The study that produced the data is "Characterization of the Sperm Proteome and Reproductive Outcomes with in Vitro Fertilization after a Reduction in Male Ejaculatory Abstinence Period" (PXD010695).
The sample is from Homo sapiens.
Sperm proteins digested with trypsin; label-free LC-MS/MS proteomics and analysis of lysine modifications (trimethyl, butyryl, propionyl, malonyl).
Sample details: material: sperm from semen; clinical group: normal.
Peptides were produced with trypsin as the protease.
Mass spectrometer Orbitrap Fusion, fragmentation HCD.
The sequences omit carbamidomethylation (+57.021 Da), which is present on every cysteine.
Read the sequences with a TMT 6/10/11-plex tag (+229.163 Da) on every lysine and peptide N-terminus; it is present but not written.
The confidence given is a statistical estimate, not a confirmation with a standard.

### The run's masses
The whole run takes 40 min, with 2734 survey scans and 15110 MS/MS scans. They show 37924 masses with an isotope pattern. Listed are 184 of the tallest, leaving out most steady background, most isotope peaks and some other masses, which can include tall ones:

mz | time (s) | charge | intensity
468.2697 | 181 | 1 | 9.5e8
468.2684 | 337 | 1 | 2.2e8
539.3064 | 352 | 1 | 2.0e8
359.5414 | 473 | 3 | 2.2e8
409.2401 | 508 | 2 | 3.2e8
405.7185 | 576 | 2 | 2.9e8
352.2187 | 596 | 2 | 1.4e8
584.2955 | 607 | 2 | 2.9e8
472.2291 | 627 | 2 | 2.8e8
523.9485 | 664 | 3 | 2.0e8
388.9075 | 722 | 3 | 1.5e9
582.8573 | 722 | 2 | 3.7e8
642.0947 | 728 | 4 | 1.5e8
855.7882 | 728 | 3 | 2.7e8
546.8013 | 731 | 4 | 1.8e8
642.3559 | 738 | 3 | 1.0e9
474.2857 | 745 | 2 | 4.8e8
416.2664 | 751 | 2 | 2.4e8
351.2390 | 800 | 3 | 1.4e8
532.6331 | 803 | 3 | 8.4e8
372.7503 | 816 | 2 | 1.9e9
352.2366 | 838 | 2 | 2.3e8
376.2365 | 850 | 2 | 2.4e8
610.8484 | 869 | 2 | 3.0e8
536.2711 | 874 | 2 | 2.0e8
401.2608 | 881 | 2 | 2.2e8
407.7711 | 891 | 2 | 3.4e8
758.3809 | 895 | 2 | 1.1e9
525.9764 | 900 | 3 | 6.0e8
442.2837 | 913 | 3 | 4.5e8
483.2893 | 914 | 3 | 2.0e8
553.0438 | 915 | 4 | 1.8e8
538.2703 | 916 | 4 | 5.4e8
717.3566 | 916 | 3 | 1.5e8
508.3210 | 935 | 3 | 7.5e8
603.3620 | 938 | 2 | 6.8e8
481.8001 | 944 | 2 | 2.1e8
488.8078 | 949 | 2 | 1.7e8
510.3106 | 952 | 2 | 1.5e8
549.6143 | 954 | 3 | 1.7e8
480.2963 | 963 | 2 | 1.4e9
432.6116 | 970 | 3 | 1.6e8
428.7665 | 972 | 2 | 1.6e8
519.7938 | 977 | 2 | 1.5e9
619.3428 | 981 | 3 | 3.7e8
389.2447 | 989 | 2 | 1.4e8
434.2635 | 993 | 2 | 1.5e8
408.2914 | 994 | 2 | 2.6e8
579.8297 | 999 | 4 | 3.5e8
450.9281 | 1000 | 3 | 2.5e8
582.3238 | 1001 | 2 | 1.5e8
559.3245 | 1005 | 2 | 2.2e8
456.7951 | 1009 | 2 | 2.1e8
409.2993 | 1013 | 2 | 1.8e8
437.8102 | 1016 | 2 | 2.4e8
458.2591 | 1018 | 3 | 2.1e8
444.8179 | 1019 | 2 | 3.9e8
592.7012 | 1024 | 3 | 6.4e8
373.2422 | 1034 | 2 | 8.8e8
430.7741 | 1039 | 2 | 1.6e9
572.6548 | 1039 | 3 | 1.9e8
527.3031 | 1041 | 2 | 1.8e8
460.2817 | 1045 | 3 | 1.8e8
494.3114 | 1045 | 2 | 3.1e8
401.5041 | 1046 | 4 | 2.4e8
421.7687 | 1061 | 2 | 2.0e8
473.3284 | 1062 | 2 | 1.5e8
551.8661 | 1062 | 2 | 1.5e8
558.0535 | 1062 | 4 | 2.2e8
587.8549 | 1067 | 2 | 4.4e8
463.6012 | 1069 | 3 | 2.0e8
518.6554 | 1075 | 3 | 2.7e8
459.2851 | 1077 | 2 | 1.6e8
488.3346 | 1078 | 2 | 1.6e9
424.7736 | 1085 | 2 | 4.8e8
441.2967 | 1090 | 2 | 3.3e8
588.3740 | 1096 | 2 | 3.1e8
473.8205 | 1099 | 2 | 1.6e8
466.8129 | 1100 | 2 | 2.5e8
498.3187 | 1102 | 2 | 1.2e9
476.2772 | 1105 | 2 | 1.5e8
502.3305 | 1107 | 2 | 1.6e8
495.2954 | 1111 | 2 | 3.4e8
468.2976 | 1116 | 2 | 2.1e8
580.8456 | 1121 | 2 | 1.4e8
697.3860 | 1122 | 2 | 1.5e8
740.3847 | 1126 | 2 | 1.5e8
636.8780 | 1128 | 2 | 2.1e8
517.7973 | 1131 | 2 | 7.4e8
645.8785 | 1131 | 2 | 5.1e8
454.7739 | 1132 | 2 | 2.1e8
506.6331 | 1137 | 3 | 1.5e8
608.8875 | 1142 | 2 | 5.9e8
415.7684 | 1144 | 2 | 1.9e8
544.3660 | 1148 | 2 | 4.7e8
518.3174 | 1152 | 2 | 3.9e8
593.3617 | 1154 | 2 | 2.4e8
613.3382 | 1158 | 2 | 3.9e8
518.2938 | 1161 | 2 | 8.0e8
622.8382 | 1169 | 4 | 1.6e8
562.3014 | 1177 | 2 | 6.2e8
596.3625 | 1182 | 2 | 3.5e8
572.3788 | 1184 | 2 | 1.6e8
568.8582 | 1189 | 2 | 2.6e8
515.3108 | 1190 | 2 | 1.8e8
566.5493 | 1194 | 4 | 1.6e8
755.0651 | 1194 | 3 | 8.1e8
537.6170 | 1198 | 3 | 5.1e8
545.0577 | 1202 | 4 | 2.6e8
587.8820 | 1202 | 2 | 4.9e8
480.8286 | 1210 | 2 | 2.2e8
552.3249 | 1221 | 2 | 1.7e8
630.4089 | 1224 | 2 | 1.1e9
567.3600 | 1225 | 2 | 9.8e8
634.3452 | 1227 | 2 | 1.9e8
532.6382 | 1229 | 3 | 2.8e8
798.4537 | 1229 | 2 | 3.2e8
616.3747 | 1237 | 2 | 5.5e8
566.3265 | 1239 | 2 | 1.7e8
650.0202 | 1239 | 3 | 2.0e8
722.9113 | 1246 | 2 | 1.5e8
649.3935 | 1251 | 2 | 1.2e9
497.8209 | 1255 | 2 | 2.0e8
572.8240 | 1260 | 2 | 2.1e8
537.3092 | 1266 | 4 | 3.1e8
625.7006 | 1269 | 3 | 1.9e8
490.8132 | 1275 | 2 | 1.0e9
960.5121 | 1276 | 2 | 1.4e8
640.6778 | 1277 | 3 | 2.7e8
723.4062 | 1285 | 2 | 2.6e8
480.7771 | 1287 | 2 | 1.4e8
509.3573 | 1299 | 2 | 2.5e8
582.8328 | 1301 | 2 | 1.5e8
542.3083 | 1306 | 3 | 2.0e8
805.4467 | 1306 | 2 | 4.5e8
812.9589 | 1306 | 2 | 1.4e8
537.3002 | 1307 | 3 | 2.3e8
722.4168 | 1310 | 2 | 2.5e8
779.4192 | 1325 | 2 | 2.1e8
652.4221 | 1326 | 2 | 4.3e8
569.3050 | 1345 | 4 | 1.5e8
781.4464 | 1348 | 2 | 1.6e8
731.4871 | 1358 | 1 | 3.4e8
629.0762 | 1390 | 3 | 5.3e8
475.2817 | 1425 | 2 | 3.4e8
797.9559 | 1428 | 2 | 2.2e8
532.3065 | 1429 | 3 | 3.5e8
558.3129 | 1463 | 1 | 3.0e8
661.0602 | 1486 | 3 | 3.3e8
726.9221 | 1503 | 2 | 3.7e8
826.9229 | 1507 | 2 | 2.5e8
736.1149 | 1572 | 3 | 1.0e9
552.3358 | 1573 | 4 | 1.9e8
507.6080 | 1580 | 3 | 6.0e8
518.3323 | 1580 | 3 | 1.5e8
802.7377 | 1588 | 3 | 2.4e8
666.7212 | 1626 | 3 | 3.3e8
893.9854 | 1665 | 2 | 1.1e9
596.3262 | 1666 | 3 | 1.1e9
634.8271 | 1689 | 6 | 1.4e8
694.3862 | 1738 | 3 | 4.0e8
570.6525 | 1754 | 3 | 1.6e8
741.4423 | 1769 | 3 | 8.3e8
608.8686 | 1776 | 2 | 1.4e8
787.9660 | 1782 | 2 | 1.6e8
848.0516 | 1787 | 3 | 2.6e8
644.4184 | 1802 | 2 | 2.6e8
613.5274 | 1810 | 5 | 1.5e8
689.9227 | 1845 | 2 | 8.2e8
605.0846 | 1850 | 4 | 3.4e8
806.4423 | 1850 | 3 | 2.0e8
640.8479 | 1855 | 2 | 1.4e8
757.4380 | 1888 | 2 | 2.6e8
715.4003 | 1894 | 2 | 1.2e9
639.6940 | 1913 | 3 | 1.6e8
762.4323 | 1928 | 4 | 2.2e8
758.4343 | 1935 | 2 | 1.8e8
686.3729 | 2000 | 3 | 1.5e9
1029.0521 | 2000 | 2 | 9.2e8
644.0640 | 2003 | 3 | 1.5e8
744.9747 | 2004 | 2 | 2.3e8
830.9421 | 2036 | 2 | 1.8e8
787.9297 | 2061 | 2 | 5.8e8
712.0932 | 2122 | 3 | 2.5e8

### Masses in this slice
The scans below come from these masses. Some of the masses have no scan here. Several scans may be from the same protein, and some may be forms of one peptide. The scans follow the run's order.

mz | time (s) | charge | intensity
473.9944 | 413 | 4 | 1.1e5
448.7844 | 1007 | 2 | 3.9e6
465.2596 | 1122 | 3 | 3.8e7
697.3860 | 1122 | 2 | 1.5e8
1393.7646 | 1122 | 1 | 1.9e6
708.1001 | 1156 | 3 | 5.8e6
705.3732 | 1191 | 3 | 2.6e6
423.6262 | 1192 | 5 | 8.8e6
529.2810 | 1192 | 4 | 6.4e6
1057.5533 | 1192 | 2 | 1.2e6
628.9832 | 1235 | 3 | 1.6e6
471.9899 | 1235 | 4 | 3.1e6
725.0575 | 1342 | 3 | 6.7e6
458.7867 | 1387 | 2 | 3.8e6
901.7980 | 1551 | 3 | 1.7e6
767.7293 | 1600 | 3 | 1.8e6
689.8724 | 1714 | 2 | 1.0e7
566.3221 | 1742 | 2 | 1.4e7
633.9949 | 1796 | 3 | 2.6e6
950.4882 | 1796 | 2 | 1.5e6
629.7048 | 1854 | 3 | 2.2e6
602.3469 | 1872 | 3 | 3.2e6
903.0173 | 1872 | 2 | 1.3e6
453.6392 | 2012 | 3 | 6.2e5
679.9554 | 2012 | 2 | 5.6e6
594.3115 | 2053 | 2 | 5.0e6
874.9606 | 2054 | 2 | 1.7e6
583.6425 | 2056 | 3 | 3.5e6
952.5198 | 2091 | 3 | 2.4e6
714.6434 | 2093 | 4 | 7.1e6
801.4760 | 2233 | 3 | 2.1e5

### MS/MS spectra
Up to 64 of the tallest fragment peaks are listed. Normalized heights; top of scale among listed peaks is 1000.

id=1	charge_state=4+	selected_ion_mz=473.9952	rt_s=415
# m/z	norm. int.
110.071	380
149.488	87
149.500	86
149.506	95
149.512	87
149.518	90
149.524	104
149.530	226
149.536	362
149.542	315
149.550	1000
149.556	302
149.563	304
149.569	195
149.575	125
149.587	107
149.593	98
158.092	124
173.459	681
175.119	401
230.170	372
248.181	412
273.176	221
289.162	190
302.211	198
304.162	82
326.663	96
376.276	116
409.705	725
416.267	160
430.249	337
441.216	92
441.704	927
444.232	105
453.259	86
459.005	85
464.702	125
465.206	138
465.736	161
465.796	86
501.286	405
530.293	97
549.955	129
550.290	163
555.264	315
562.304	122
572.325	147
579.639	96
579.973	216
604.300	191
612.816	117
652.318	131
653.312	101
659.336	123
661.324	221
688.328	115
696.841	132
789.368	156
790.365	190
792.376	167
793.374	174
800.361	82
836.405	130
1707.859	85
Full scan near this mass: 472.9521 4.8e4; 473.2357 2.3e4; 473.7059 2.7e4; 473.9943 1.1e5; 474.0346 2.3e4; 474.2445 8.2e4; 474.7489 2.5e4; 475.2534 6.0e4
Rank 1: EAAANTNRPSPGGHER, 99%
Protein: Nuclear protein 1 (NUPR1, O60356)
What each peak is: 110.071 (immonium H), 158.092 (y1-NH3), 175.119 (y1), 230.170 (intact tag), 304.162 (y2), 326.663 (y6²⁺), 409.705 (y8-H2O²⁺), 430.249 (b2), 441.216 (y3), 501.286 (b3), 555.264 (y5), 572.325 (b4), 604.300 (y11²⁺), 612.816 (b10-NH3²⁺), 652.318 (y6), 661.324 (y12²⁺), 688.328 (y13-NH3²⁺), 696.841 (y13²⁺), 836.405 (y8)

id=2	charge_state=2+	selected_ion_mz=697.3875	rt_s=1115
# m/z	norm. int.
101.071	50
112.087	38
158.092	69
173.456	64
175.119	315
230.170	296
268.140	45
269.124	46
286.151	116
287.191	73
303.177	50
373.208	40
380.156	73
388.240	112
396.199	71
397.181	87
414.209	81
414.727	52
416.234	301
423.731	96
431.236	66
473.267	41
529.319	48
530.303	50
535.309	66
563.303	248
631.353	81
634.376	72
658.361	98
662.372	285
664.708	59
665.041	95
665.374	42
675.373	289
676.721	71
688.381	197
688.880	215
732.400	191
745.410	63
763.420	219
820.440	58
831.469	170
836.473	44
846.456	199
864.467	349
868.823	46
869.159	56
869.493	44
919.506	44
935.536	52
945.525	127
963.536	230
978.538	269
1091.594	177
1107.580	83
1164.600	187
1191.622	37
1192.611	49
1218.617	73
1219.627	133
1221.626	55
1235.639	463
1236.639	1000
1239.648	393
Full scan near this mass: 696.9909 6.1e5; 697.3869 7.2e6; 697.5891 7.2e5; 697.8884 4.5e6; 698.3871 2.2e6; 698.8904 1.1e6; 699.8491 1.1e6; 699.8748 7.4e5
Rank 1: GEFVTTVQQR, 99%
Protein: Malate dehydrogenase, cytoplasmic (MDH1, P40925)
What each peak is: 101.071 (immonium Q), 112.087 (immonium R-NH3), 158.092 (y1-NH3), 175.119 (y1), 230.170 (intact tag), 286.151 (y2-NH3), 287.191 (b1), 303.177 (y2), 388.240 (a2), 414.209 (y3-NH3), 416.234 (b2), 431.236 (y3), 530.303 (y4), 535.309 (a3), 563.303 (b3), 631.353 (y5), 634.376 (a4), 662.372 (b4), 688.381 (precursor-H2O²⁺), 688.880 (precursor-H2O²⁺ 13C), 732.400 (y6), 745.410 (b5-H2O), 763.420 (b5), 831.469 (y7), 836.473 (a6), 846.456 (b6-H2O), 864.467 (b6), 935.536 (a7), 945.525 (b7-H2O), 963.536 (b7), 978.538 (y8), 1091.594 (b8), 1107.580 (y9)

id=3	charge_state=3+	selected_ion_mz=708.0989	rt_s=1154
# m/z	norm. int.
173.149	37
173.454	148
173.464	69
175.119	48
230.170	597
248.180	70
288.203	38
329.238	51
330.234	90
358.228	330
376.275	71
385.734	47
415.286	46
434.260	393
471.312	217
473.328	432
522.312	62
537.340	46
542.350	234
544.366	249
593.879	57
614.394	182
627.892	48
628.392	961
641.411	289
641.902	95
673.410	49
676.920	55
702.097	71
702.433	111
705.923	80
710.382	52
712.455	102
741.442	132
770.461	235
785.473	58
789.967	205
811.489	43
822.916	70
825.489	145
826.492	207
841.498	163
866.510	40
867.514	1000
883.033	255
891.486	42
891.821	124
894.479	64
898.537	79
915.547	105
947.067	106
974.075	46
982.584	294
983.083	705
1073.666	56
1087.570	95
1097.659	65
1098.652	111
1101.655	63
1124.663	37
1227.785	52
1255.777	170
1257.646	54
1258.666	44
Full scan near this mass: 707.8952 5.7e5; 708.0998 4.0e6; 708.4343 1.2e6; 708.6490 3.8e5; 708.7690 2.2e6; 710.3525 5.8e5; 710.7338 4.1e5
Rank 1: QLAVAEGKPPEAPK, 99%
Protein: Methionine--tRNA ligase, cytoplasmic (MARS1, P56192)
What each peak is: 230.170 (intact tag), 330.234 (a1), 358.228 (b1), 376.275 (y1), 385.734 (y5²⁺), 415.286 (internal-GK), 434.260 (y6²⁺), 471.312 (b2), 473.328 (y2), 542.350 (b3), 544.366 (y3), 628.392 (b8²⁺), 673.410 (y4), 676.920 (b9²⁺), 702.097 (precursor-H2O³⁺), 702.433 (precursor-H2O³⁺ 13C), 705.923 (y9²⁺), 712.455 (b5), 741.442 (y10²⁺), 770.461 (y5), 789.967 (b11²⁺), 825.489 (b12²⁺), 826.492 (y12²⁺), 841.498 (b6), 867.514 (y6), 883.033 (y13²⁺), 1227.785 (a8), 1255.777 (b8)

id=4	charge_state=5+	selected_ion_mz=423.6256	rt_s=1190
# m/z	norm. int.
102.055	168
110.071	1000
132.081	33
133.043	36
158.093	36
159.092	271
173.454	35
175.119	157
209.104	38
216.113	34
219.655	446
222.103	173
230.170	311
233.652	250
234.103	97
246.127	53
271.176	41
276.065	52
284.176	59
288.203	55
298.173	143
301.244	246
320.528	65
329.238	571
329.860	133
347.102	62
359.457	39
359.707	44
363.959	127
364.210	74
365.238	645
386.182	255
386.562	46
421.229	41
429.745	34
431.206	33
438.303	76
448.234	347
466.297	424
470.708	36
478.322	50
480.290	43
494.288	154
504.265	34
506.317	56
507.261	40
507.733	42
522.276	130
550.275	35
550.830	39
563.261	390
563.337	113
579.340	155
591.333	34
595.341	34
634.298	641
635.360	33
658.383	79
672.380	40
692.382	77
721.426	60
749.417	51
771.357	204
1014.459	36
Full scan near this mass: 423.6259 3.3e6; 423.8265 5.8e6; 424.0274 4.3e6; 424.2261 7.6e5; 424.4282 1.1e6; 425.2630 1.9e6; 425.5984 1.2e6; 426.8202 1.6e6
Rank 1: ARVHEYLGWHADCIR at M+2, 90%
Protein: Glutathione S-transferase theta-2B (GSTT2B, P0CG30) (or a close relative)
What each peak is: 102.055 (immonium E), 110.071 (immonium H), 133.043 (immonium C(cam)), 158.093 (y1-NH3), 159.092 (immonium W), 175.119 (y1), 230.170 (intact tag), 271.176 (y2-NH3), 288.203 (y2), 347.102 (internal-ADC), 386.182 (y6²⁺), 431.206 (y3-NH3), 448.234 (y3), 470.708 (y7-NH3²⁺), 507.733 (y8²⁺), 522.276 (internal-RVHE), 563.261 (y4), 634.298 (y5), 771.357 (y6), 1014.459 (y8)

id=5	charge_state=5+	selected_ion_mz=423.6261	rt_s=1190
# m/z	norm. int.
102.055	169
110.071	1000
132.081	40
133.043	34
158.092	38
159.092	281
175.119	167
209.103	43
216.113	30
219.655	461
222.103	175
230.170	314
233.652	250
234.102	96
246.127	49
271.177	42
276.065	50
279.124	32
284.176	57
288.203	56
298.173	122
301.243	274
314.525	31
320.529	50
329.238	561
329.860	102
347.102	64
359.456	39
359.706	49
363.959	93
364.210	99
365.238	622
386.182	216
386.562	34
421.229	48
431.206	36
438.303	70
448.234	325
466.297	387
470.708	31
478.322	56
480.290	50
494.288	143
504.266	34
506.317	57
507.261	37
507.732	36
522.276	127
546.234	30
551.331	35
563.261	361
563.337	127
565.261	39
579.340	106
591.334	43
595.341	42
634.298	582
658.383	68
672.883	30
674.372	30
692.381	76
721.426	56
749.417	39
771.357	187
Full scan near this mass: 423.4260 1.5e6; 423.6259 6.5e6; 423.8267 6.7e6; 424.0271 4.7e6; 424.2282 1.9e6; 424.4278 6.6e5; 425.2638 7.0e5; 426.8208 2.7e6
Rank 1: ARVHEYLGWHADCIR at M+2, 90%
Protein: Glutathione S-transferase theta-2B (GSTT2B, P0CG30) (or a close relative)
What each peak is: 102.055 (immonium E), 110.071 (immonium H), 133.043 (immonium C(cam)), 158.092 (y1-NH3), 159.092 (immonium W), 175.119 (y1), 230.170 (intact tag), 271.177 (y2-NH3), 288.203 (y2), 347.102 (internal-ADC), 386.182 (y6²⁺), 431.206 (y3-NH3), 448.234 (y3), 470.708 (y7-NH3²⁺), 507.732 (y8²⁺), 522.276 (internal-RVHE), 546.234 (y4-NH3), 563.261 (y4), 634.298 (y5), 771.357 (y6)

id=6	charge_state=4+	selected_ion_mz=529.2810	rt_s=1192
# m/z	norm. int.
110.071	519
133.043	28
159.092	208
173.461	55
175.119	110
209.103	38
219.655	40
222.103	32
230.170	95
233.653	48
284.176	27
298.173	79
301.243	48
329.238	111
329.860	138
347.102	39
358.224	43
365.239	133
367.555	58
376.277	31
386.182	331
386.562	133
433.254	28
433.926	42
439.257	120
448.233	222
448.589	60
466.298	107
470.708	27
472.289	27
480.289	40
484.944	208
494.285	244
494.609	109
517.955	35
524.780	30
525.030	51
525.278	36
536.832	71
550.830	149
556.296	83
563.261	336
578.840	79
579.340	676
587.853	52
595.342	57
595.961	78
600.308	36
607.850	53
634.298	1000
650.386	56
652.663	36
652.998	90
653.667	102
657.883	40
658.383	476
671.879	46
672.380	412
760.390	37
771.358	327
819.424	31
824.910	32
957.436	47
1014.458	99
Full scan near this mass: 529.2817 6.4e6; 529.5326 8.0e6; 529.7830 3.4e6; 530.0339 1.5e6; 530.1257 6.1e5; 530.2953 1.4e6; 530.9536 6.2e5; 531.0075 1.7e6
Rank 1: ARVHEYLGWHADCIR at M+2, 90%
Protein: Glutathione S-transferase theta-2B (GSTT2B, P0CG30) (or a close relative)
What each peak is: 110.071 (immonium H), 133.043 (immonium C(cam)), 159.092 (immonium W), 175.119 (y1), 230.170 (intact tag), 347.102 (internal-ADC), 386.182 (y6²⁺), 448.233 (y3), 470.708 (y7-NH3²⁺), 563.261 (y4), 634.298 (y5), 771.358 (y6), 957.436 (y7), 1014.458 (y8)

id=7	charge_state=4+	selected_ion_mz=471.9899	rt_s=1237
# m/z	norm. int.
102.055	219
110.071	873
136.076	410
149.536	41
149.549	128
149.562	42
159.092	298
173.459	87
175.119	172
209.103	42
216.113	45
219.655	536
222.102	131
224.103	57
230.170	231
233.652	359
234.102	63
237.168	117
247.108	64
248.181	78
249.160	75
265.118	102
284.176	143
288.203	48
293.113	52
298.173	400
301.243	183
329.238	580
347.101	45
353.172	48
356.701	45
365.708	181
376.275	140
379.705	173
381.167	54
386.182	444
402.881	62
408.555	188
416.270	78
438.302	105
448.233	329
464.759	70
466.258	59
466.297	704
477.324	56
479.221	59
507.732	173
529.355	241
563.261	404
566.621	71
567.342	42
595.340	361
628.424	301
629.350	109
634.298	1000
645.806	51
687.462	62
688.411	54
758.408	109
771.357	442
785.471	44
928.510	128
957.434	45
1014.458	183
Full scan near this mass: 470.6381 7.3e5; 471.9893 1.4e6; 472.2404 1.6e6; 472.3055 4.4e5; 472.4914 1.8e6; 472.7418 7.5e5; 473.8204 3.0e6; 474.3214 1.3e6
Rank 1: VHEYLGWHADCIR, 99%
Protein: Glutathione S-transferase theta-2B (GSTT2B, P0CG30) (or a close relative)
What each peak is: 102.055 (immonium E), 110.071 (immonium H), 136.076 (immonium Y), 159.092 (immonium W), 175.119 (y1), 209.103 (internal-HA), 230.170 (intact tag), 233.652 (b2²⁺), 265.118 (internal-EY-CO), 288.203 (y2), 293.113 (internal-EY), 298.173 (b3²⁺), 301.243 (a1), 329.238 (b1), 347.101 (internal-ADC), 379.705 (b4²⁺), 381.167 (internal-GWH), 386.182 (y6²⁺), 438.302 (a2), 448.233 (y3), 464.759 (b6²⁺), 466.297 (b2), 479.221 (y7²⁺), 507.732 (y8²⁺), 563.261 (y4), 567.342 (a3), 595.340 (b3), 634.298 (y5), 645.806 (y10²⁺), 758.408 (b4), 771.357 (y6), 928.510 (b6), 957.434 (y7), 1014.458 (y8)

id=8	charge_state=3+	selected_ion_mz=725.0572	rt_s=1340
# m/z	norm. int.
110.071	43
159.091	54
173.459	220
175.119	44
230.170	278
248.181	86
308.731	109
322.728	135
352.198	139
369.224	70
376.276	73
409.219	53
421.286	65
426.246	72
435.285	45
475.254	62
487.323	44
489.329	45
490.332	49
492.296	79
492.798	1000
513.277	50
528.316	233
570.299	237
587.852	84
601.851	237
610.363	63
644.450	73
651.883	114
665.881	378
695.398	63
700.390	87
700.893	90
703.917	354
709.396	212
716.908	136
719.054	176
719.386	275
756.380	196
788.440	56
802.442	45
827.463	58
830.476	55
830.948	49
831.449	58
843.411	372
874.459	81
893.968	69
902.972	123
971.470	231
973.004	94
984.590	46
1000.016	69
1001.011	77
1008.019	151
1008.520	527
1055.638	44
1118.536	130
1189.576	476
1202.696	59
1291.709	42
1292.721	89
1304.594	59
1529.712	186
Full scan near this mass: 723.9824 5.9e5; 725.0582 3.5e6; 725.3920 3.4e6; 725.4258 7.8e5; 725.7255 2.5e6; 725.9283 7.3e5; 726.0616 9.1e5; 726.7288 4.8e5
Rank 1: GKPGADAFQSWGSGPPR, 99%
Protein: Spermatogenesis-associated protein 31E1 (SPATA31E1, Q6ZUB1)
What each peak is: 159.091 (immonium W), 175.119 (y1), 230.170 (intact tag), 322.728 (b2²⁺), 352.198 (y3-NH3), 369.224 (y3), 409.219 (y4-NH3), 426.246 (y4), 435.285 (b5²⁺), 492.798 (b6²⁺), 513.277 (y5), 528.316 (b7²⁺), 570.299 (y6), 601.851 (b8²⁺), 644.450 (b2), 665.881 (b9²⁺), 700.390 (b10-H2O²⁺), 700.893 (b10-H2O²⁺ 13C), 709.396 (b10²⁺), 719.054 (precursor-H2O³⁺), 719.386 (precursor-NH3³⁺), 756.380 (y7), 802.442 (b11²⁺), 830.948 (b12²⁺), 831.449 (b12²⁺ 13C), 843.411 (y8), 874.459 (b13²⁺), 893.968 (b14-H2O²⁺), 902.972 (b14²⁺), 971.470 (y9), 984.590 (b6), 1118.536 (y10), 1189.576 (y11), 1202.696 (b8), 1304.594 (y12), 1529.712 (y15)

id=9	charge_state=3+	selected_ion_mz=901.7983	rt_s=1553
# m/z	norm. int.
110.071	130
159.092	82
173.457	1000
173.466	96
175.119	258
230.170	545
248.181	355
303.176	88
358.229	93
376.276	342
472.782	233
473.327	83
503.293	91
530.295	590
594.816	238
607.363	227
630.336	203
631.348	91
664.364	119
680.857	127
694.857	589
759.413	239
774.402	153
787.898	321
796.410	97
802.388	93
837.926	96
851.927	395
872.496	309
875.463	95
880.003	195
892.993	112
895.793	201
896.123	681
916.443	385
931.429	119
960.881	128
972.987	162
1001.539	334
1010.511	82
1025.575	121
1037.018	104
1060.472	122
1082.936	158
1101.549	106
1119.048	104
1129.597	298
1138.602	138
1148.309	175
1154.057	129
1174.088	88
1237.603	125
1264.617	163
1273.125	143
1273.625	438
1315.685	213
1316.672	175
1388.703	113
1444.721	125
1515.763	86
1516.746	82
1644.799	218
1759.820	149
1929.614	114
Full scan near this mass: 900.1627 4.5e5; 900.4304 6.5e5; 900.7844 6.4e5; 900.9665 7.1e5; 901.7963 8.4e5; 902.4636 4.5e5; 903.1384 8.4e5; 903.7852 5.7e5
Rank 1: QNKDDEAEWQELQQSIQR, 99%
Protein: Translocation protein SEC63 homolog (SEC63, Q9UGP8)
What each peak is: 159.092 (immonium W), 175.119 (y1), 230.170 (intact tag), 303.176 (y2), 358.229 (b1), 472.782 (b4²⁺), 503.293 (y4), 530.295 (b5²⁺), 594.816 (b6²⁺), 630.336 (b7²⁺), 631.348 (y5), 694.857 (b8²⁺), 759.413 (y6), 787.898 (b9²⁺), 851.927 (b10²⁺), 872.496 (y7), 895.793 (precursor-H2O³⁺), 896.123 (precursor-NH3³⁺), 916.443 (b11²⁺), 972.987 (b12²⁺), 1001.539 (y8), 1037.018 (b13²⁺), 1129.597 (y9), 1315.685 (y10), 1388.703 (b8), 1444.721 (y11), 1515.763 (y12), 1644.799 (y13), 1759.820 (y14)

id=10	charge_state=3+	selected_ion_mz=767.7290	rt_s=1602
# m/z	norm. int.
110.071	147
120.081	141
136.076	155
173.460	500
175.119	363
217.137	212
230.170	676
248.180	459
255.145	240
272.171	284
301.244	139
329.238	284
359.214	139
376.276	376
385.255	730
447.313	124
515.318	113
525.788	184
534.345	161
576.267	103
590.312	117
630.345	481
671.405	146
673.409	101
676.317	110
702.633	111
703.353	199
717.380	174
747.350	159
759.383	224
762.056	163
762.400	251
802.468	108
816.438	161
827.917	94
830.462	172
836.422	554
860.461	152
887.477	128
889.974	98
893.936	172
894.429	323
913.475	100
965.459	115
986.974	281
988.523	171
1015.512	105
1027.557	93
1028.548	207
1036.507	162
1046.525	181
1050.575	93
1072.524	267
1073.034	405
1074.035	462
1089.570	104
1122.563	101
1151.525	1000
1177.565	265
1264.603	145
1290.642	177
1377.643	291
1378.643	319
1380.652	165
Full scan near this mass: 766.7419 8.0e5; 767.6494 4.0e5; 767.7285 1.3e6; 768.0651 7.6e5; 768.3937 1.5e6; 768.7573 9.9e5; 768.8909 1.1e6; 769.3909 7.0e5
Rank 1: VWN[Deamidated]SIYEENCFKPR, 99%
Protein: ERO1-like protein beta (ERO1B, Q86YB8)
What each peak is: 120.081 (immonium F), 136.076 (immonium Y), 175.119 (y1), 230.170 (intact tag), 255.145 (y2-NH3), 272.171 (y2), 301.244 (a1), 329.238 (b1), 515.318 (b2), 525.788 (y6²⁺), 590.312 (y7²⁺), 630.345 (b3), 717.380 (b4), 762.056 (precursor-NH3³⁺), 802.468 (a5), 827.917 (y11-NH3²⁺), 830.462 (b5), 836.422 (y11²⁺), 893.936 (y12²⁺), 986.974 (y13²⁺), 1015.512 (b12²⁺), 1050.575 (y6), 1122.563 (b7), 1290.642 (y8-H2O)

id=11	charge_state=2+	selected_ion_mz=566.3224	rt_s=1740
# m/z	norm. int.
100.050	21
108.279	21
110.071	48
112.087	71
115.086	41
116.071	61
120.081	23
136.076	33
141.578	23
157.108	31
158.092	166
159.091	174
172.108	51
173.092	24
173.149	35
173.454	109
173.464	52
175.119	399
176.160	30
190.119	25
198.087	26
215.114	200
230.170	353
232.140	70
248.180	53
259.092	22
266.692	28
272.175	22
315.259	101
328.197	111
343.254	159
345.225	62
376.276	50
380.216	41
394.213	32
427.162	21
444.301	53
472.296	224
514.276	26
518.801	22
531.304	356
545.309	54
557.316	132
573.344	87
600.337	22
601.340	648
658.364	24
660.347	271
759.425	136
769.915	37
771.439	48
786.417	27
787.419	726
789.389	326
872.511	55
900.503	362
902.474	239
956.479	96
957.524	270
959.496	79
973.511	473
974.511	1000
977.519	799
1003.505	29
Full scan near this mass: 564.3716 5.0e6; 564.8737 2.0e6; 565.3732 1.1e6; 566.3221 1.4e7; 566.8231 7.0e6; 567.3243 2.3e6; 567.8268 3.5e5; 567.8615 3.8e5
Rank 1: LEEWLGR, 95%
Protein: Methionine--tRNA ligase, cytoplasmic (MARS1, P56192) (or a close relative)
What each peak is: 112.087 (immonium R-NH3), 157.108 (y1-H2O), 158.092 (y1-NH3), 159.091 (immonium W), 175.119 (y1), 215.114 (y2-NH3), 230.170 (intact tag), 232.140 (y2), 259.092 (internal-EE), 315.259 (a1), 328.197 (y3-NH3), 343.254 (b1), 345.225 (y3), 444.301 (a2), 472.296 (b2), 514.276 (y4-NH3), 531.304 (y4), 557.316 (precursor-H2O²⁺), 573.344 (a3), 601.340 (b3), 660.347 (y5), 759.425 (a4), 787.419 (b4), 789.389 (y6), 872.511 (a5), 900.503 (b5), 957.524 (b6)

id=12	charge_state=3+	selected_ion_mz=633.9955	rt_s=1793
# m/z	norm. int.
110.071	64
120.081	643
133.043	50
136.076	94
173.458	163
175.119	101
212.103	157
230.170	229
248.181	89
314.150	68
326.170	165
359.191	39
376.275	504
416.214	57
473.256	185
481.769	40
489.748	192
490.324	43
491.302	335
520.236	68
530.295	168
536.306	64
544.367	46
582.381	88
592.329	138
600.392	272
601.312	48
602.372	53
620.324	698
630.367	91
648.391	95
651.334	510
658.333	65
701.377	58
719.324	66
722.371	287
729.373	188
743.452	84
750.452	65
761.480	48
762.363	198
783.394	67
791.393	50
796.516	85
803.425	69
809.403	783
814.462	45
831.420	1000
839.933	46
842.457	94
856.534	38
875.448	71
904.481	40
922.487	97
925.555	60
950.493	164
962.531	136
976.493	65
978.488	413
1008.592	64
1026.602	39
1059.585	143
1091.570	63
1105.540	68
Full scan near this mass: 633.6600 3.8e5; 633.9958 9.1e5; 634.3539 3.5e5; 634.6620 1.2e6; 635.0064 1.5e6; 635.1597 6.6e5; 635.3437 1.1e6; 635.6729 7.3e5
Rank 1: ENFPNFLSACDK, 99%
Protein: Protein S100-A7 (S100A7, P31151) (or a close relative)
What each peak is: 120.081 (immonium F), 133.043 (immonium C(cam)), 212.103 (internal-PN), 230.170 (intact tag), 326.170 (y3²⁺), 376.275 (y1), 473.256 (b2), 491.302 (y2), 592.329 (a3), 620.324 (b3), 651.334 (y3), 722.371 (y4), 791.393 (y5-H2O), 803.425 (a5), 809.403 (y5), 831.420 (b5), 904.481 (y6-H2O), 922.487 (y6), 950.493 (precursor²⁺), 978.488 (b6), 1091.570 (b7)

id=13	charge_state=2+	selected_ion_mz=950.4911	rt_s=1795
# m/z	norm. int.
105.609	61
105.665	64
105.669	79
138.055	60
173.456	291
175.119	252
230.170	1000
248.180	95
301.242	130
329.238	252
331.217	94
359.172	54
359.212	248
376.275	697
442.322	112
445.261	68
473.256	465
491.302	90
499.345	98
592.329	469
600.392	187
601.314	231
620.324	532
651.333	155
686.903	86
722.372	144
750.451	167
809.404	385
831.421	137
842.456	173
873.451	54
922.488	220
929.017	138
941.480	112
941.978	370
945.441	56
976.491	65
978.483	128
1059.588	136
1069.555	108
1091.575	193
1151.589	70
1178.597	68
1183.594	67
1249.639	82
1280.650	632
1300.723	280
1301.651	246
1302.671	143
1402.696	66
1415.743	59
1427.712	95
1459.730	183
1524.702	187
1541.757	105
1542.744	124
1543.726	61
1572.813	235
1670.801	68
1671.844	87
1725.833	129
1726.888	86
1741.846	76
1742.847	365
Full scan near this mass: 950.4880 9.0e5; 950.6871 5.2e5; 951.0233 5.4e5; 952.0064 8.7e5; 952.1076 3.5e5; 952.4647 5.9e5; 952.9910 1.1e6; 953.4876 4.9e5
The same neutral mass as scan 12, at another charge and at about the same time. Recurring here: that scan's b6, b7, y1, y2, y3, y4, y5 and y6.
Rank 1: ENFPNFLSACDK, 99%
Protein: Protein S100-A7 (S100A7, P31151) (or a close relative)
What each peak is: 230.170 (intact tag), 331.217 (a1), 359.172 (internal-NFP), 359.212 (b1), 376.275 (y1), 445.261 (a2), 473.256 (b2), 491.302 (y2), 592.329 (a3), 620.324 (b3), 651.333 (y3), 722.372 (y4), 809.404 (y5), 831.421 (b5), 922.488 (y6), 941.480 (precursor-H2O²⁺), 941.978 (precursor-NH3²⁺), 978.483 (b6), 1069.555 (y7), 1091.575 (b7), 1178.597 (b8), 1183.594 (y8), 1249.639 (b9), 1280.650 (y9), 1427.712 (y10), 1524.702 (b11), 1541.757 (y11)
Probable second peptide in the scan: VLGTPVETIELTEDR, 2+, precursor 951.03. Ions: 175.119 (y1), 442.322 (b2), 499.345 (b3), 600.392 (b4), 976.491 (y8), 1301.651 (y11), 1402.696 (y12), 1459.730 (y13), 1572.813 (y14)

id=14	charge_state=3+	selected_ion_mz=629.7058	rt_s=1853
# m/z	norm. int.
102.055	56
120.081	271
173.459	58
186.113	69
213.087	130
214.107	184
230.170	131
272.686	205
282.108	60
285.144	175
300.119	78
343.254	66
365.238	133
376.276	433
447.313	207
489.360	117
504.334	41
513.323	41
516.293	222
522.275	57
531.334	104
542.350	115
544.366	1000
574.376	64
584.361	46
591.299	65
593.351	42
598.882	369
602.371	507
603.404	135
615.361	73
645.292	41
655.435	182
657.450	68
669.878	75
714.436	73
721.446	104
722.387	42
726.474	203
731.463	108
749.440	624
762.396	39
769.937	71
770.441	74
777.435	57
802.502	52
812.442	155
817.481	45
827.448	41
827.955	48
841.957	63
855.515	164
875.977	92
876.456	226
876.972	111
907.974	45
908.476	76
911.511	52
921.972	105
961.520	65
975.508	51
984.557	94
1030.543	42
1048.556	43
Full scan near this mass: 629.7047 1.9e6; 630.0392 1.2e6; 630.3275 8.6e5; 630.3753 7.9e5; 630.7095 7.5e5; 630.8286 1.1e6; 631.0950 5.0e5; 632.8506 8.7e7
Rank 1: IQALAEETAQNLK, 99%
Protein: Exocyst complex component 8 (EXOC8, Q8IYI6)
What each peak is: 102.055 (immonium E), 230.170 (intact tag), 343.254 (b1), 376.276 (y1), 489.360 (y2), 542.350 (b3), 603.404 (y3), 655.435 (b4), 714.436 (y4-NH3), 726.474 (b5), 731.463 (y4), 802.502 (y5), 855.515 (b6), 984.557 (b7)

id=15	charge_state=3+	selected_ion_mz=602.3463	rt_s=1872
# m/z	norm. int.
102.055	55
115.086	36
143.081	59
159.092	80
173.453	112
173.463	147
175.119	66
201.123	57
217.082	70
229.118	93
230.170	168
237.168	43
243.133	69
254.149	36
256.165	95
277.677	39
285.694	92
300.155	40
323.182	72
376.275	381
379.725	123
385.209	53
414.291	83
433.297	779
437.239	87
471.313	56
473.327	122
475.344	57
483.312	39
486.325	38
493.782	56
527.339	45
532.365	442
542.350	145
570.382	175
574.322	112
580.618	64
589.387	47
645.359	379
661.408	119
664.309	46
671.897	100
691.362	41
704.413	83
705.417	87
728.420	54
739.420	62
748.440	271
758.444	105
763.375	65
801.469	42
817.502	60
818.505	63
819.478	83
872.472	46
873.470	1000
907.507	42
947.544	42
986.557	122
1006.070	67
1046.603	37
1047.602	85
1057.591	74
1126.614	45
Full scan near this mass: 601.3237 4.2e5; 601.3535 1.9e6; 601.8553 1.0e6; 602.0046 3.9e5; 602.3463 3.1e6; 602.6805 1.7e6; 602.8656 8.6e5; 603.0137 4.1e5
Rank 1: AICALDLASEVGK, 99%
Protein: WD repeat-containing protein 54 (WDR54, Q9H977)
What each peak is: 102.055 (immonium E), 201.123 (internal-LD-CO), 217.082 (internal-SE), 229.118 (internal-LD), 230.170 (intact tag), 300.155 (internal-ALD), 376.275 (y1), 414.291 (b2), 433.297 (y2), 532.365 (y3), 574.322 (b3), 645.359 (b4), 661.408 (y4), 748.440 (y5), 758.444 (b5), 801.469 (y6-H2O), 819.478 (y6), 873.470 (b6), 986.557 (b7), 1057.591 (b8), 1126.614 (b9-H2O)

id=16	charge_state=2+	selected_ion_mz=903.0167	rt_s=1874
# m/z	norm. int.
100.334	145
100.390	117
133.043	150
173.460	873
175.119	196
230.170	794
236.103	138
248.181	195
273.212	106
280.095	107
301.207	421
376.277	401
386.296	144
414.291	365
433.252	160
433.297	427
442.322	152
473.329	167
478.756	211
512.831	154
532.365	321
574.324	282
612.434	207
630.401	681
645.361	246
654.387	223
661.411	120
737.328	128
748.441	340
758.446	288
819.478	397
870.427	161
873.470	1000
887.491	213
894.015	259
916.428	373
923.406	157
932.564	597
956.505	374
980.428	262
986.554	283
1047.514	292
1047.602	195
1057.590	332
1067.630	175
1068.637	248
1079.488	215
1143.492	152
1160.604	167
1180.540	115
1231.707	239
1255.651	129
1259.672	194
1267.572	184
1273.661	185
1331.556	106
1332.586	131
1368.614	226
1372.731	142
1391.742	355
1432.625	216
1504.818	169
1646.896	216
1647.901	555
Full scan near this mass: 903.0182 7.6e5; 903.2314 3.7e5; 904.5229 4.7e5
Same neutral mass as scan 15, in a different charge state and at about the same time. The peaks in common include that scan's b7, b8, y1, y2, y3, y4, y5 and y6.
Rank 1: AICALDLASEVGK, 99%
Protein: WD repeat-containing protein 54 (WDR54, Q9H977)
What each peak is: 133.043 (immonium C(cam)), 230.170 (intact tag), 273.212 (a1), 301.207 (b1), 376.277 (y1), 386.296 (a2), 414.291 (b2), 433.297 (y2), 532.365 (y3), 574.324 (b3), 645.361 (b4), 661.411 (y4), 748.441 (y5), 758.446 (b5), 819.478 (y6), 873.470 (b6), 894.015 (precursor-H2O²⁺), 932.564 (y7), 986.554 (b7), 1047.602 (y8), 1057.590 (b8), 1231.707 (y10), 1255.651 (b10-H2O), 1273.661 (b10), 1372.731 (b11), 1391.742 (y11), 1504.818 (y12)

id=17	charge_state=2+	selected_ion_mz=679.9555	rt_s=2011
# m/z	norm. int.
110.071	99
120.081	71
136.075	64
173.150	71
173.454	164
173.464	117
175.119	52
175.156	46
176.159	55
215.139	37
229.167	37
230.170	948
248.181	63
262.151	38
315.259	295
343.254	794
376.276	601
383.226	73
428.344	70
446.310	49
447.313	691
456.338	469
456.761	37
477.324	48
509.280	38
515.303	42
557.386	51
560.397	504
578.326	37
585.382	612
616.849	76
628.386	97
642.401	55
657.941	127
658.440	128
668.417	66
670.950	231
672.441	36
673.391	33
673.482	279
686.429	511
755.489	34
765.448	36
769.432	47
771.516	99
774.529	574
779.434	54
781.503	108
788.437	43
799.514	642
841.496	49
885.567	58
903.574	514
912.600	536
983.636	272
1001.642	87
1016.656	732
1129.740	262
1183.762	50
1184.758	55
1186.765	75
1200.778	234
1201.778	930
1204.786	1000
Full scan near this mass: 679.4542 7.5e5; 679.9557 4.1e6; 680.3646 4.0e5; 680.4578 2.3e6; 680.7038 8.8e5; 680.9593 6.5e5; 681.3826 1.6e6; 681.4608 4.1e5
Rank 1: LLETLIAK, 99%
Protein: Spermatogenesis-associated protein 31E1 (SPATA31E1, Q6ZUB1)
What each peak is: 215.139 (internal-TL), 230.170 (intact tag), 315.259 (a1), 343.254 (b1), 376.276 (y1), 428.344 (a2), 447.313 (y2), 456.338 (b2), 557.386 (a3), 560.397 (y3), 585.382 (b3), 668.417 (b4-H2O), 670.950 (precursor-H2O²⁺), 673.482 (y4), 686.429 (b4), 771.516 (a5), 774.529 (y5), 781.503 (b5-H2O), 799.514 (b5), 885.567 (y6-H2O), 903.574 (y6), 912.600 (b6), 983.636 (b7), 1016.656 (y7)

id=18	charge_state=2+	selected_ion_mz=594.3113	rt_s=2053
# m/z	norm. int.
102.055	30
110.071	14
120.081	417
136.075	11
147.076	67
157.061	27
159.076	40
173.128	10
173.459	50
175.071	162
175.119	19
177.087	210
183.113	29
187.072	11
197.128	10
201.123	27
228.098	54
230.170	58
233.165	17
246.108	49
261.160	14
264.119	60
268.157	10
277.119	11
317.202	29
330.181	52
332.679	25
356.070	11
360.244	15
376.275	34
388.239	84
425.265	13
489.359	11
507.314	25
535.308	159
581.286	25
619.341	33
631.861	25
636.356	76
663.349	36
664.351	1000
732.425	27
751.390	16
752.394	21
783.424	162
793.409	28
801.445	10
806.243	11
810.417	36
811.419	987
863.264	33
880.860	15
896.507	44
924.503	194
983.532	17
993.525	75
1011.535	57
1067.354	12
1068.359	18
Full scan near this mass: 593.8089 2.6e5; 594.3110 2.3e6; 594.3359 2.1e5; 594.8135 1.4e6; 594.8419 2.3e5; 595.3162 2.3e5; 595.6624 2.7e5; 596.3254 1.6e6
Rank 1: SAFEFLSSA, 99%
Protein: Malate dehydrogenase, cytoplasmic (MDH1, P40925)
What each peak is: 102.055 (immonium E), 120.081 (immonium F), 147.076 (internal-SS-CO), 157.061 (internal-SS-H2O), 159.076 (y2-H2O), 173.128 (internal-LS-CO), 175.071 (internal-SS), 177.087 (y2), 183.113 (internal-LS-H2O), 201.123 (internal-LS), 230.170 (intact tag), 233.165 (internal-FL-CO), 246.108 (y3-H2O), 261.160 (internal-FL), 264.119 (y3), 277.119 (internal-FE), 317.202 (b1), 360.244 (a2), 388.239 (b2), 507.314 (a3), 535.308 (b3), 636.356 (a4), 664.351 (b4), 783.424 (a5), 793.409 (b5-H2O), 811.419 (b5), 896.507 (a6), 924.503 (b6), 993.525 (b7-H2O), 1011.535 (b7)

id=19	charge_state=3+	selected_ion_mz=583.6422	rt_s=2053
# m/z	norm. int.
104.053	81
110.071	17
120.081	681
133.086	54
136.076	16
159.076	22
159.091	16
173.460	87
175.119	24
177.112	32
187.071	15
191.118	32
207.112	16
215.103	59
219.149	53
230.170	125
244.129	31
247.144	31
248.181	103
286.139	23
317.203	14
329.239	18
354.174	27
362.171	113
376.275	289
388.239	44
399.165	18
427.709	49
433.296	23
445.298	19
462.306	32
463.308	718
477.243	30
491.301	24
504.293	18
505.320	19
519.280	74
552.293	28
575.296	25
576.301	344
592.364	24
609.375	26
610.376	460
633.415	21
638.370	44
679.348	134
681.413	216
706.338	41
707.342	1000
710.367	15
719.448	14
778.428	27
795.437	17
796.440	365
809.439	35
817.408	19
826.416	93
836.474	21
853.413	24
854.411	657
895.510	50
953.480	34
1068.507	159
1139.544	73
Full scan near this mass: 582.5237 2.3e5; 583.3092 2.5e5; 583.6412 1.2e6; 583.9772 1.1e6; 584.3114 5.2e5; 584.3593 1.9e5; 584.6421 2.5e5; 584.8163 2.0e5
Rank 1: SAMGMFVDAFSK, 99%
Protein: Exocyst complex component 8 (EXOC8, Q8IYI6)
What each peak is: 104.053 (immonium M), 120.081 (immonium F), 159.076 (internal-DA-CO), 187.071 (internal-DA), 215.103 (internal-VD), 219.149 (internal-FV-CO), 230.170 (intact tag), 247.144 (internal-FV), 286.139 (internal-VDA), 317.203 (b1), 362.171 (internal-FVD), 376.275 (y1), 388.239 (b2), 445.298 (y2-H2O), 463.308 (y2), 519.280 (b3), 576.301 (b4), 592.364 (y3-H2O), 610.376 (y3), 679.348 (a5), 681.413 (y4), 707.342 (b5), 778.428 (y5-H2O), 796.440 (y5), 826.416 (a6), 854.411 (b6), 895.510 (y6), 953.480 (b7), 1068.507 (b8), 1139.544 (b9)

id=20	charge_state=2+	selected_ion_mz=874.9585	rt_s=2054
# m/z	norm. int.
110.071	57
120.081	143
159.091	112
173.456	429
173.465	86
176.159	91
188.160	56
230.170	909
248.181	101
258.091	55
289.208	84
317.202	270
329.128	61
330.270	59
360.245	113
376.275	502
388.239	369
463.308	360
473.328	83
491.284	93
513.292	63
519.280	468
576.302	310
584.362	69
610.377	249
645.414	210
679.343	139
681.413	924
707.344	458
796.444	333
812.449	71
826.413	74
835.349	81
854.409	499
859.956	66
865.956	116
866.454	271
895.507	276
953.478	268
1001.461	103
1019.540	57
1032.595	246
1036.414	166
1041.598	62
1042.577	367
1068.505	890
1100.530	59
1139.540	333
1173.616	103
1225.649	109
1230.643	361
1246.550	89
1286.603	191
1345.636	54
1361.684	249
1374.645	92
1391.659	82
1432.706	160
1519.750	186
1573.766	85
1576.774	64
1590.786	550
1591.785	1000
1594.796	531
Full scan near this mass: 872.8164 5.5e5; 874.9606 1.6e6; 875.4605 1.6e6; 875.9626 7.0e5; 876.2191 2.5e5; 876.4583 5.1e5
The same neutral mass as scan 19, in a different charge state and at about the same time. Recurring here: that scan's b8, b9, y1, y2, y3, y4, y5 and y6.
Rank 1: SAMGMFVDAFSK, 99%
Protein: Exocyst complex component 8 (EXOC8, Q8IYI6)
What each peak is: 120.081 (immonium F), 230.170 (intact tag), 289.208 (a1), 317.202 (b1), 360.245 (a2), 376.275 (y1), 388.239 (b2), 463.308 (y2), 491.284 (a3), 519.280 (b3), 576.302 (b4), 610.377 (y3), 679.343 (a5), 681.413 (y4), 707.344 (b5), 796.444 (y5), 826.413 (a6), 854.409 (b6), 865.956 (precursor-H2O²⁺), 866.454 (precursor-NH3²⁺), 895.507 (y6), 953.478 (b7), 1042.577 (y7), 1068.505 (b8), 1139.540 (b9), 1173.616 (y8), 1230.643 (y9), 1286.603 (b10), 1361.684 (y10), 1432.706 (y11)

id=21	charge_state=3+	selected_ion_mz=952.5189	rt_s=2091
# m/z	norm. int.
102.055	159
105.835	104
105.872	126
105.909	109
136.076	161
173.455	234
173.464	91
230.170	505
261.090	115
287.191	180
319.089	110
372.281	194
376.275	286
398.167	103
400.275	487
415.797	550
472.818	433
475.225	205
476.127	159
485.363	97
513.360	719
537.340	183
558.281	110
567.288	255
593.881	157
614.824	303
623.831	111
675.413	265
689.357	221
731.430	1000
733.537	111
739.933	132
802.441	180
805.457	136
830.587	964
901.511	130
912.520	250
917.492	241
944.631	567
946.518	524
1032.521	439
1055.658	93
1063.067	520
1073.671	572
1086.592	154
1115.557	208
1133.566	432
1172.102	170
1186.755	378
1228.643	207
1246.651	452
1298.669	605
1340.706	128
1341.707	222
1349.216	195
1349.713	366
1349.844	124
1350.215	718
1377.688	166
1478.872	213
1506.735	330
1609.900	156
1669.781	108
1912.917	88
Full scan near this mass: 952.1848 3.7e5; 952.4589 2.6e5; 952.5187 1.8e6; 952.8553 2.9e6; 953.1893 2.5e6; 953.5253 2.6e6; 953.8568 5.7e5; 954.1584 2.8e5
Rank 1: GIIW[Dioxidation]GEDTLMEYLENPKK, 90%
Protein: Cytochrome c (CYCS, P99999)
What each peak is: 102.055 (immonium E), 136.076 (immonium Y), 230.170 (intact tag), 261.090 (internal-ME), 287.191 (b1), 372.281 (a2), 376.275 (y1), 400.275 (b2), 415.797 (y3²⁺), 472.818 (y4²⁺), 475.225 (internal-TLME), 485.363 (a3), 513.360 (b3), 537.340 (y5²⁺), 593.881 (y6²⁺), 675.413 (y7²⁺), 731.430 (b4), 733.537 (y2), 739.933 (y8²⁺), 805.457 (y9²⁺), 830.587 (y3), 912.520 (y11²⁺), 917.492 (b6), 944.631 (y4), 946.518 (precursor-H2O³⁺), 1032.521 (b7), 1055.658 (y5-H2O), 1063.067 (y14²⁺), 1073.671 (y5), 1115.557 (b8-H2O), 1133.566 (b8), 1172.102 (y15²⁺), 1186.755 (y6), 1228.643 (y16²⁺), 1246.651 (b9), 1377.688 (b10), 1478.872 (y8), 1506.735 (b11), 1609.900 (y9)

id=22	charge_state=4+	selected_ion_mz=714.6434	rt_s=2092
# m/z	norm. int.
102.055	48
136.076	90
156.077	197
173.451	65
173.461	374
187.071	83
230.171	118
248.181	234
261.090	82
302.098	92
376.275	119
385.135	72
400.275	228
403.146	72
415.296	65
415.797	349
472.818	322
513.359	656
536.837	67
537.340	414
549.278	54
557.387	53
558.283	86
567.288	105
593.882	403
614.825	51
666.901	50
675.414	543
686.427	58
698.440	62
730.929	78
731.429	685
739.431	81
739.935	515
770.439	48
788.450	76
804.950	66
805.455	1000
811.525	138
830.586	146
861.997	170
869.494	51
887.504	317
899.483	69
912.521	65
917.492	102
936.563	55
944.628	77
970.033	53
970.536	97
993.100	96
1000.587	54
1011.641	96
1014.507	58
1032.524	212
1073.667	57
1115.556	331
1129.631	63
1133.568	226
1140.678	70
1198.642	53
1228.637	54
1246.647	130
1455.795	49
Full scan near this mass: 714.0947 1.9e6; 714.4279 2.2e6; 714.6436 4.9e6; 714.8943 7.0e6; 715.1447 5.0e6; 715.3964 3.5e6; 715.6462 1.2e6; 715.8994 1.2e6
The same neutral mass as scan 21, in a different charge state and at about the same time. The peaks in common include that scan's y5, y5²⁺, y6²⁺, y7²⁺, y8²⁺, y9²⁺, y11²⁺ and y16²⁺.
Rank 1: GIIW[Dioxidation]GEDTLMEYLENPKK, 90%
Protein: Cytochrome c (CYCS, P99999)
What each peak is: 102.055 (immonium E), 136.076 (immonium Y), 187.071 (internal-GE), 230.171 (intact tag), 261.090 (internal-ME), 302.098 (internal-GED), 376.275 (y1), 400.275 (b2), 403.146 (internal-GEDT), 415.797 (y3²⁺), 472.818 (y4²⁺), 513.359 (b3), 537.340 (y5²⁺), 593.882 (y6²⁺), 614.825 (y16⁴⁺), 666.901 (y7-NH3²⁺), 675.414 (y7²⁺), 730.929 (y8-H2O²⁺), 731.429 (b4), 739.935 (y8²⁺), 770.439 (b5-H2O), 788.450 (b5), 805.455 (y9²⁺), 830.586 (y3), 861.997 (y10²⁺), 899.483 (b6-H2O), 912.521 (y11²⁺), 917.492 (b6), 944.628 (y4), 970.033 (y12²⁺), 970.536 (y12²⁺ 13C), 1014.507 (b7-H2O), 1032.524 (b7), 1073.667 (y5), 1115.556 (b8-H2O), 1133.568 (b8), 1228.637 (y16²⁺), 1246.647 (b9)

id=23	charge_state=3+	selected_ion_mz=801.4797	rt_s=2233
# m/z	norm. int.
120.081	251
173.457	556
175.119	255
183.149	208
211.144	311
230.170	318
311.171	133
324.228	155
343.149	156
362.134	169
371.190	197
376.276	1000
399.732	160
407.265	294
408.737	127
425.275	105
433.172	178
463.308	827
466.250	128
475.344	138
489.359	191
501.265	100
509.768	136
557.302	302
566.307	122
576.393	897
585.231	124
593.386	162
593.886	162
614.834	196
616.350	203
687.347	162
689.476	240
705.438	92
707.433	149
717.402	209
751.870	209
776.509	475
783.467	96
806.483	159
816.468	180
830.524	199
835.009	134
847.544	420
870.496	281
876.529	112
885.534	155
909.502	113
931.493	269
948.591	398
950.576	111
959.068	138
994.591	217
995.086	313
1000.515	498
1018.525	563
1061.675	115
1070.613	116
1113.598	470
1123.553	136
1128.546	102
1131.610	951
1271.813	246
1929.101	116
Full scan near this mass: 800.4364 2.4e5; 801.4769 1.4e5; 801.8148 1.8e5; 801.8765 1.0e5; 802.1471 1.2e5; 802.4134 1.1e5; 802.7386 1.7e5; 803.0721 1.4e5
Rank 1: DVTATVDSLPLITASILSK, 99%
Protein: Thymidine phosphorylase (TYMP, P19971)
What each peak is: 183.149 (internal-LP-CO), 211.144 (internal-LP), 230.170 (intact tag), 324.228 (internal-LPL), 376.276 (y1), 425.275 (internal-PLIT), 463.308 (y2), 576.393 (y3), 616.350 (b4), 689.476 (y4), 717.402 (b5), 776.509 (y5), 816.468 (b6), 830.524 (y6-NH3), 835.009 (y14-NH3²⁺), 847.544 (y6), 885.534 (y15-NH3²⁺), 931.493 (b7), 948.591 (y7), 1000.515 (b8-H2O), 1018.525 (b8), 1061.675 (y8), 1113.598 (b9-H2O), 1131.610 (b9), 1271.813 (y10)

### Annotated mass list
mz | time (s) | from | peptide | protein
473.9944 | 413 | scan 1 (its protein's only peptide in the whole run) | EAAANTNRPSPGGHER | NUPR1 (rests on one peptide)
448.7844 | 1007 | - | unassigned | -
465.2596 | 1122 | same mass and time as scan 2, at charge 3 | GEFVTTVQQR | MDH1
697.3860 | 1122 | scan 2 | GEFVTTVQQR | MDH1
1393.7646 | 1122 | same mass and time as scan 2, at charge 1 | GEFVTTVQQR | MDH1
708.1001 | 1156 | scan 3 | QLAVAEGKPPEAPK | MARS1
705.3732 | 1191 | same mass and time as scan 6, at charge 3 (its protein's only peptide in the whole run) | ARVHEYLGWHADCIR at M+2 | GSTT2B (or a close relative) (rests on one peptide)
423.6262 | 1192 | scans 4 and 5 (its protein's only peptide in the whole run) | ARVHEYLGWHADCIR at M+2 | GSTT2B (or a close relative) (rests on one peptide)
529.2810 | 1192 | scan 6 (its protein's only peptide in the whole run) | ARVHEYLGWHADCIR at M+2 | GSTT2B (or a close relative) (rests on one peptide)
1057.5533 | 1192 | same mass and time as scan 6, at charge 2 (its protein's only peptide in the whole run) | ARVHEYLGWHADCIR at M+2 | GSTT2B (or a close relative) (rests on one peptide)
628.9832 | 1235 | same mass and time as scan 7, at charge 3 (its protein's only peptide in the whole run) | VHEYLGWHADCIR | GSTT2B (or a close relative) (rests on one peptide)
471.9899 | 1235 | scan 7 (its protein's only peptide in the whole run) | VHEYLGWHADCIR | GSTT2B (or a close relative) (rests on one peptide)
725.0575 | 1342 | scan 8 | GKPGADAFQSWGSGPPR | SPATA31E1
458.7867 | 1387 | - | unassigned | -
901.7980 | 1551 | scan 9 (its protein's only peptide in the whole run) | QNKDDEAEWQELQQSIQR | SEC63 (rests on one peptide)
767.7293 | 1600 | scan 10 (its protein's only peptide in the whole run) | VWN[Deamidated]SIYEENCFKPR | ERO1B (rests on one peptide)
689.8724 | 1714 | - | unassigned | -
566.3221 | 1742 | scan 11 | LEEWLGR | MARS1 (or a close relative)
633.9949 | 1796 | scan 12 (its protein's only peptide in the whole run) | ENFPNFLSACDK | S100A7 (or a close relative) (rests on one peptide)
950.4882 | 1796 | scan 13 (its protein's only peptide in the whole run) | ENFPNFLSACDK | S100A7 (or a close relative) (rests on one peptide)
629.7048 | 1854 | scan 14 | IQALAEETAQNLK | EXOC8
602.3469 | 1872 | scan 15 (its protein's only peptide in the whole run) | AICALDLASEVGK | WDR54 (rests on one peptide)
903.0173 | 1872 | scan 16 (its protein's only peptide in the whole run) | AICALDLASEVGK | WDR54 (rests on one peptide)
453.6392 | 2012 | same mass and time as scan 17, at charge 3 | LLETLIAK | SPATA31E1
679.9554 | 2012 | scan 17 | LLETLIAK | SPATA31E1
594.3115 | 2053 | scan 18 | SAFEFLSSA | MDH1
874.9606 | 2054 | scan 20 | SAMGMFVDAFSK | EXOC8
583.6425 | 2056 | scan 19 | SAMGMFVDAFSK | EXOC8
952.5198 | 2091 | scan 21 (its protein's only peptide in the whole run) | GIIW[Dioxidation]GEDTLMEYLENPKK | CYCS (rests on one peptide)
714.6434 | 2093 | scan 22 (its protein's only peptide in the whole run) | GIIW[Dioxidation]GEDTLMEYLENPKK | CYCS (rests on one peptide)
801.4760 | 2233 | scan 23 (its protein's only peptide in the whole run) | DVTATVDSLPLITASILSK | TYMP (rests on one peptide)

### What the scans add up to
- Scans 2 and 18: 2 peptides of Malate dehydrogenase, cytoplasmic (MDH1, P40925). These scans cover residues 221-230 and 326-334 of its 334 residues.
- Scans 3 and 11: 2 peptides of Methionine--tRNA ligase, cytoplasmic (MARS1, P56192). These scans cover residues 461-467 and 882-895 of its 900 residues. 1 of the peptides could also come from a close relative.
- Scans 4, 5, 6 and 7: 2 peptides of Glutathione S-transferase theta-2B (GSTT2B, P0CG30). These scans cover residues 93-107 of its 244 residues. Each could also come from a close relative.
- Scans 8 and 17: 2 peptides of Spermatogenesis-associated protein 31E1 (SPATA31E1, Q6ZUB1). These scans cover residues 364-371 and 1290-1306 of its 1445 residues.
- Scans 14, 19 and 20: 2 peptides of Exocyst complex component 8 (EXOC8, Q8IYI6). These scans cover residues 48-60 and 495-506 of its 725 residues.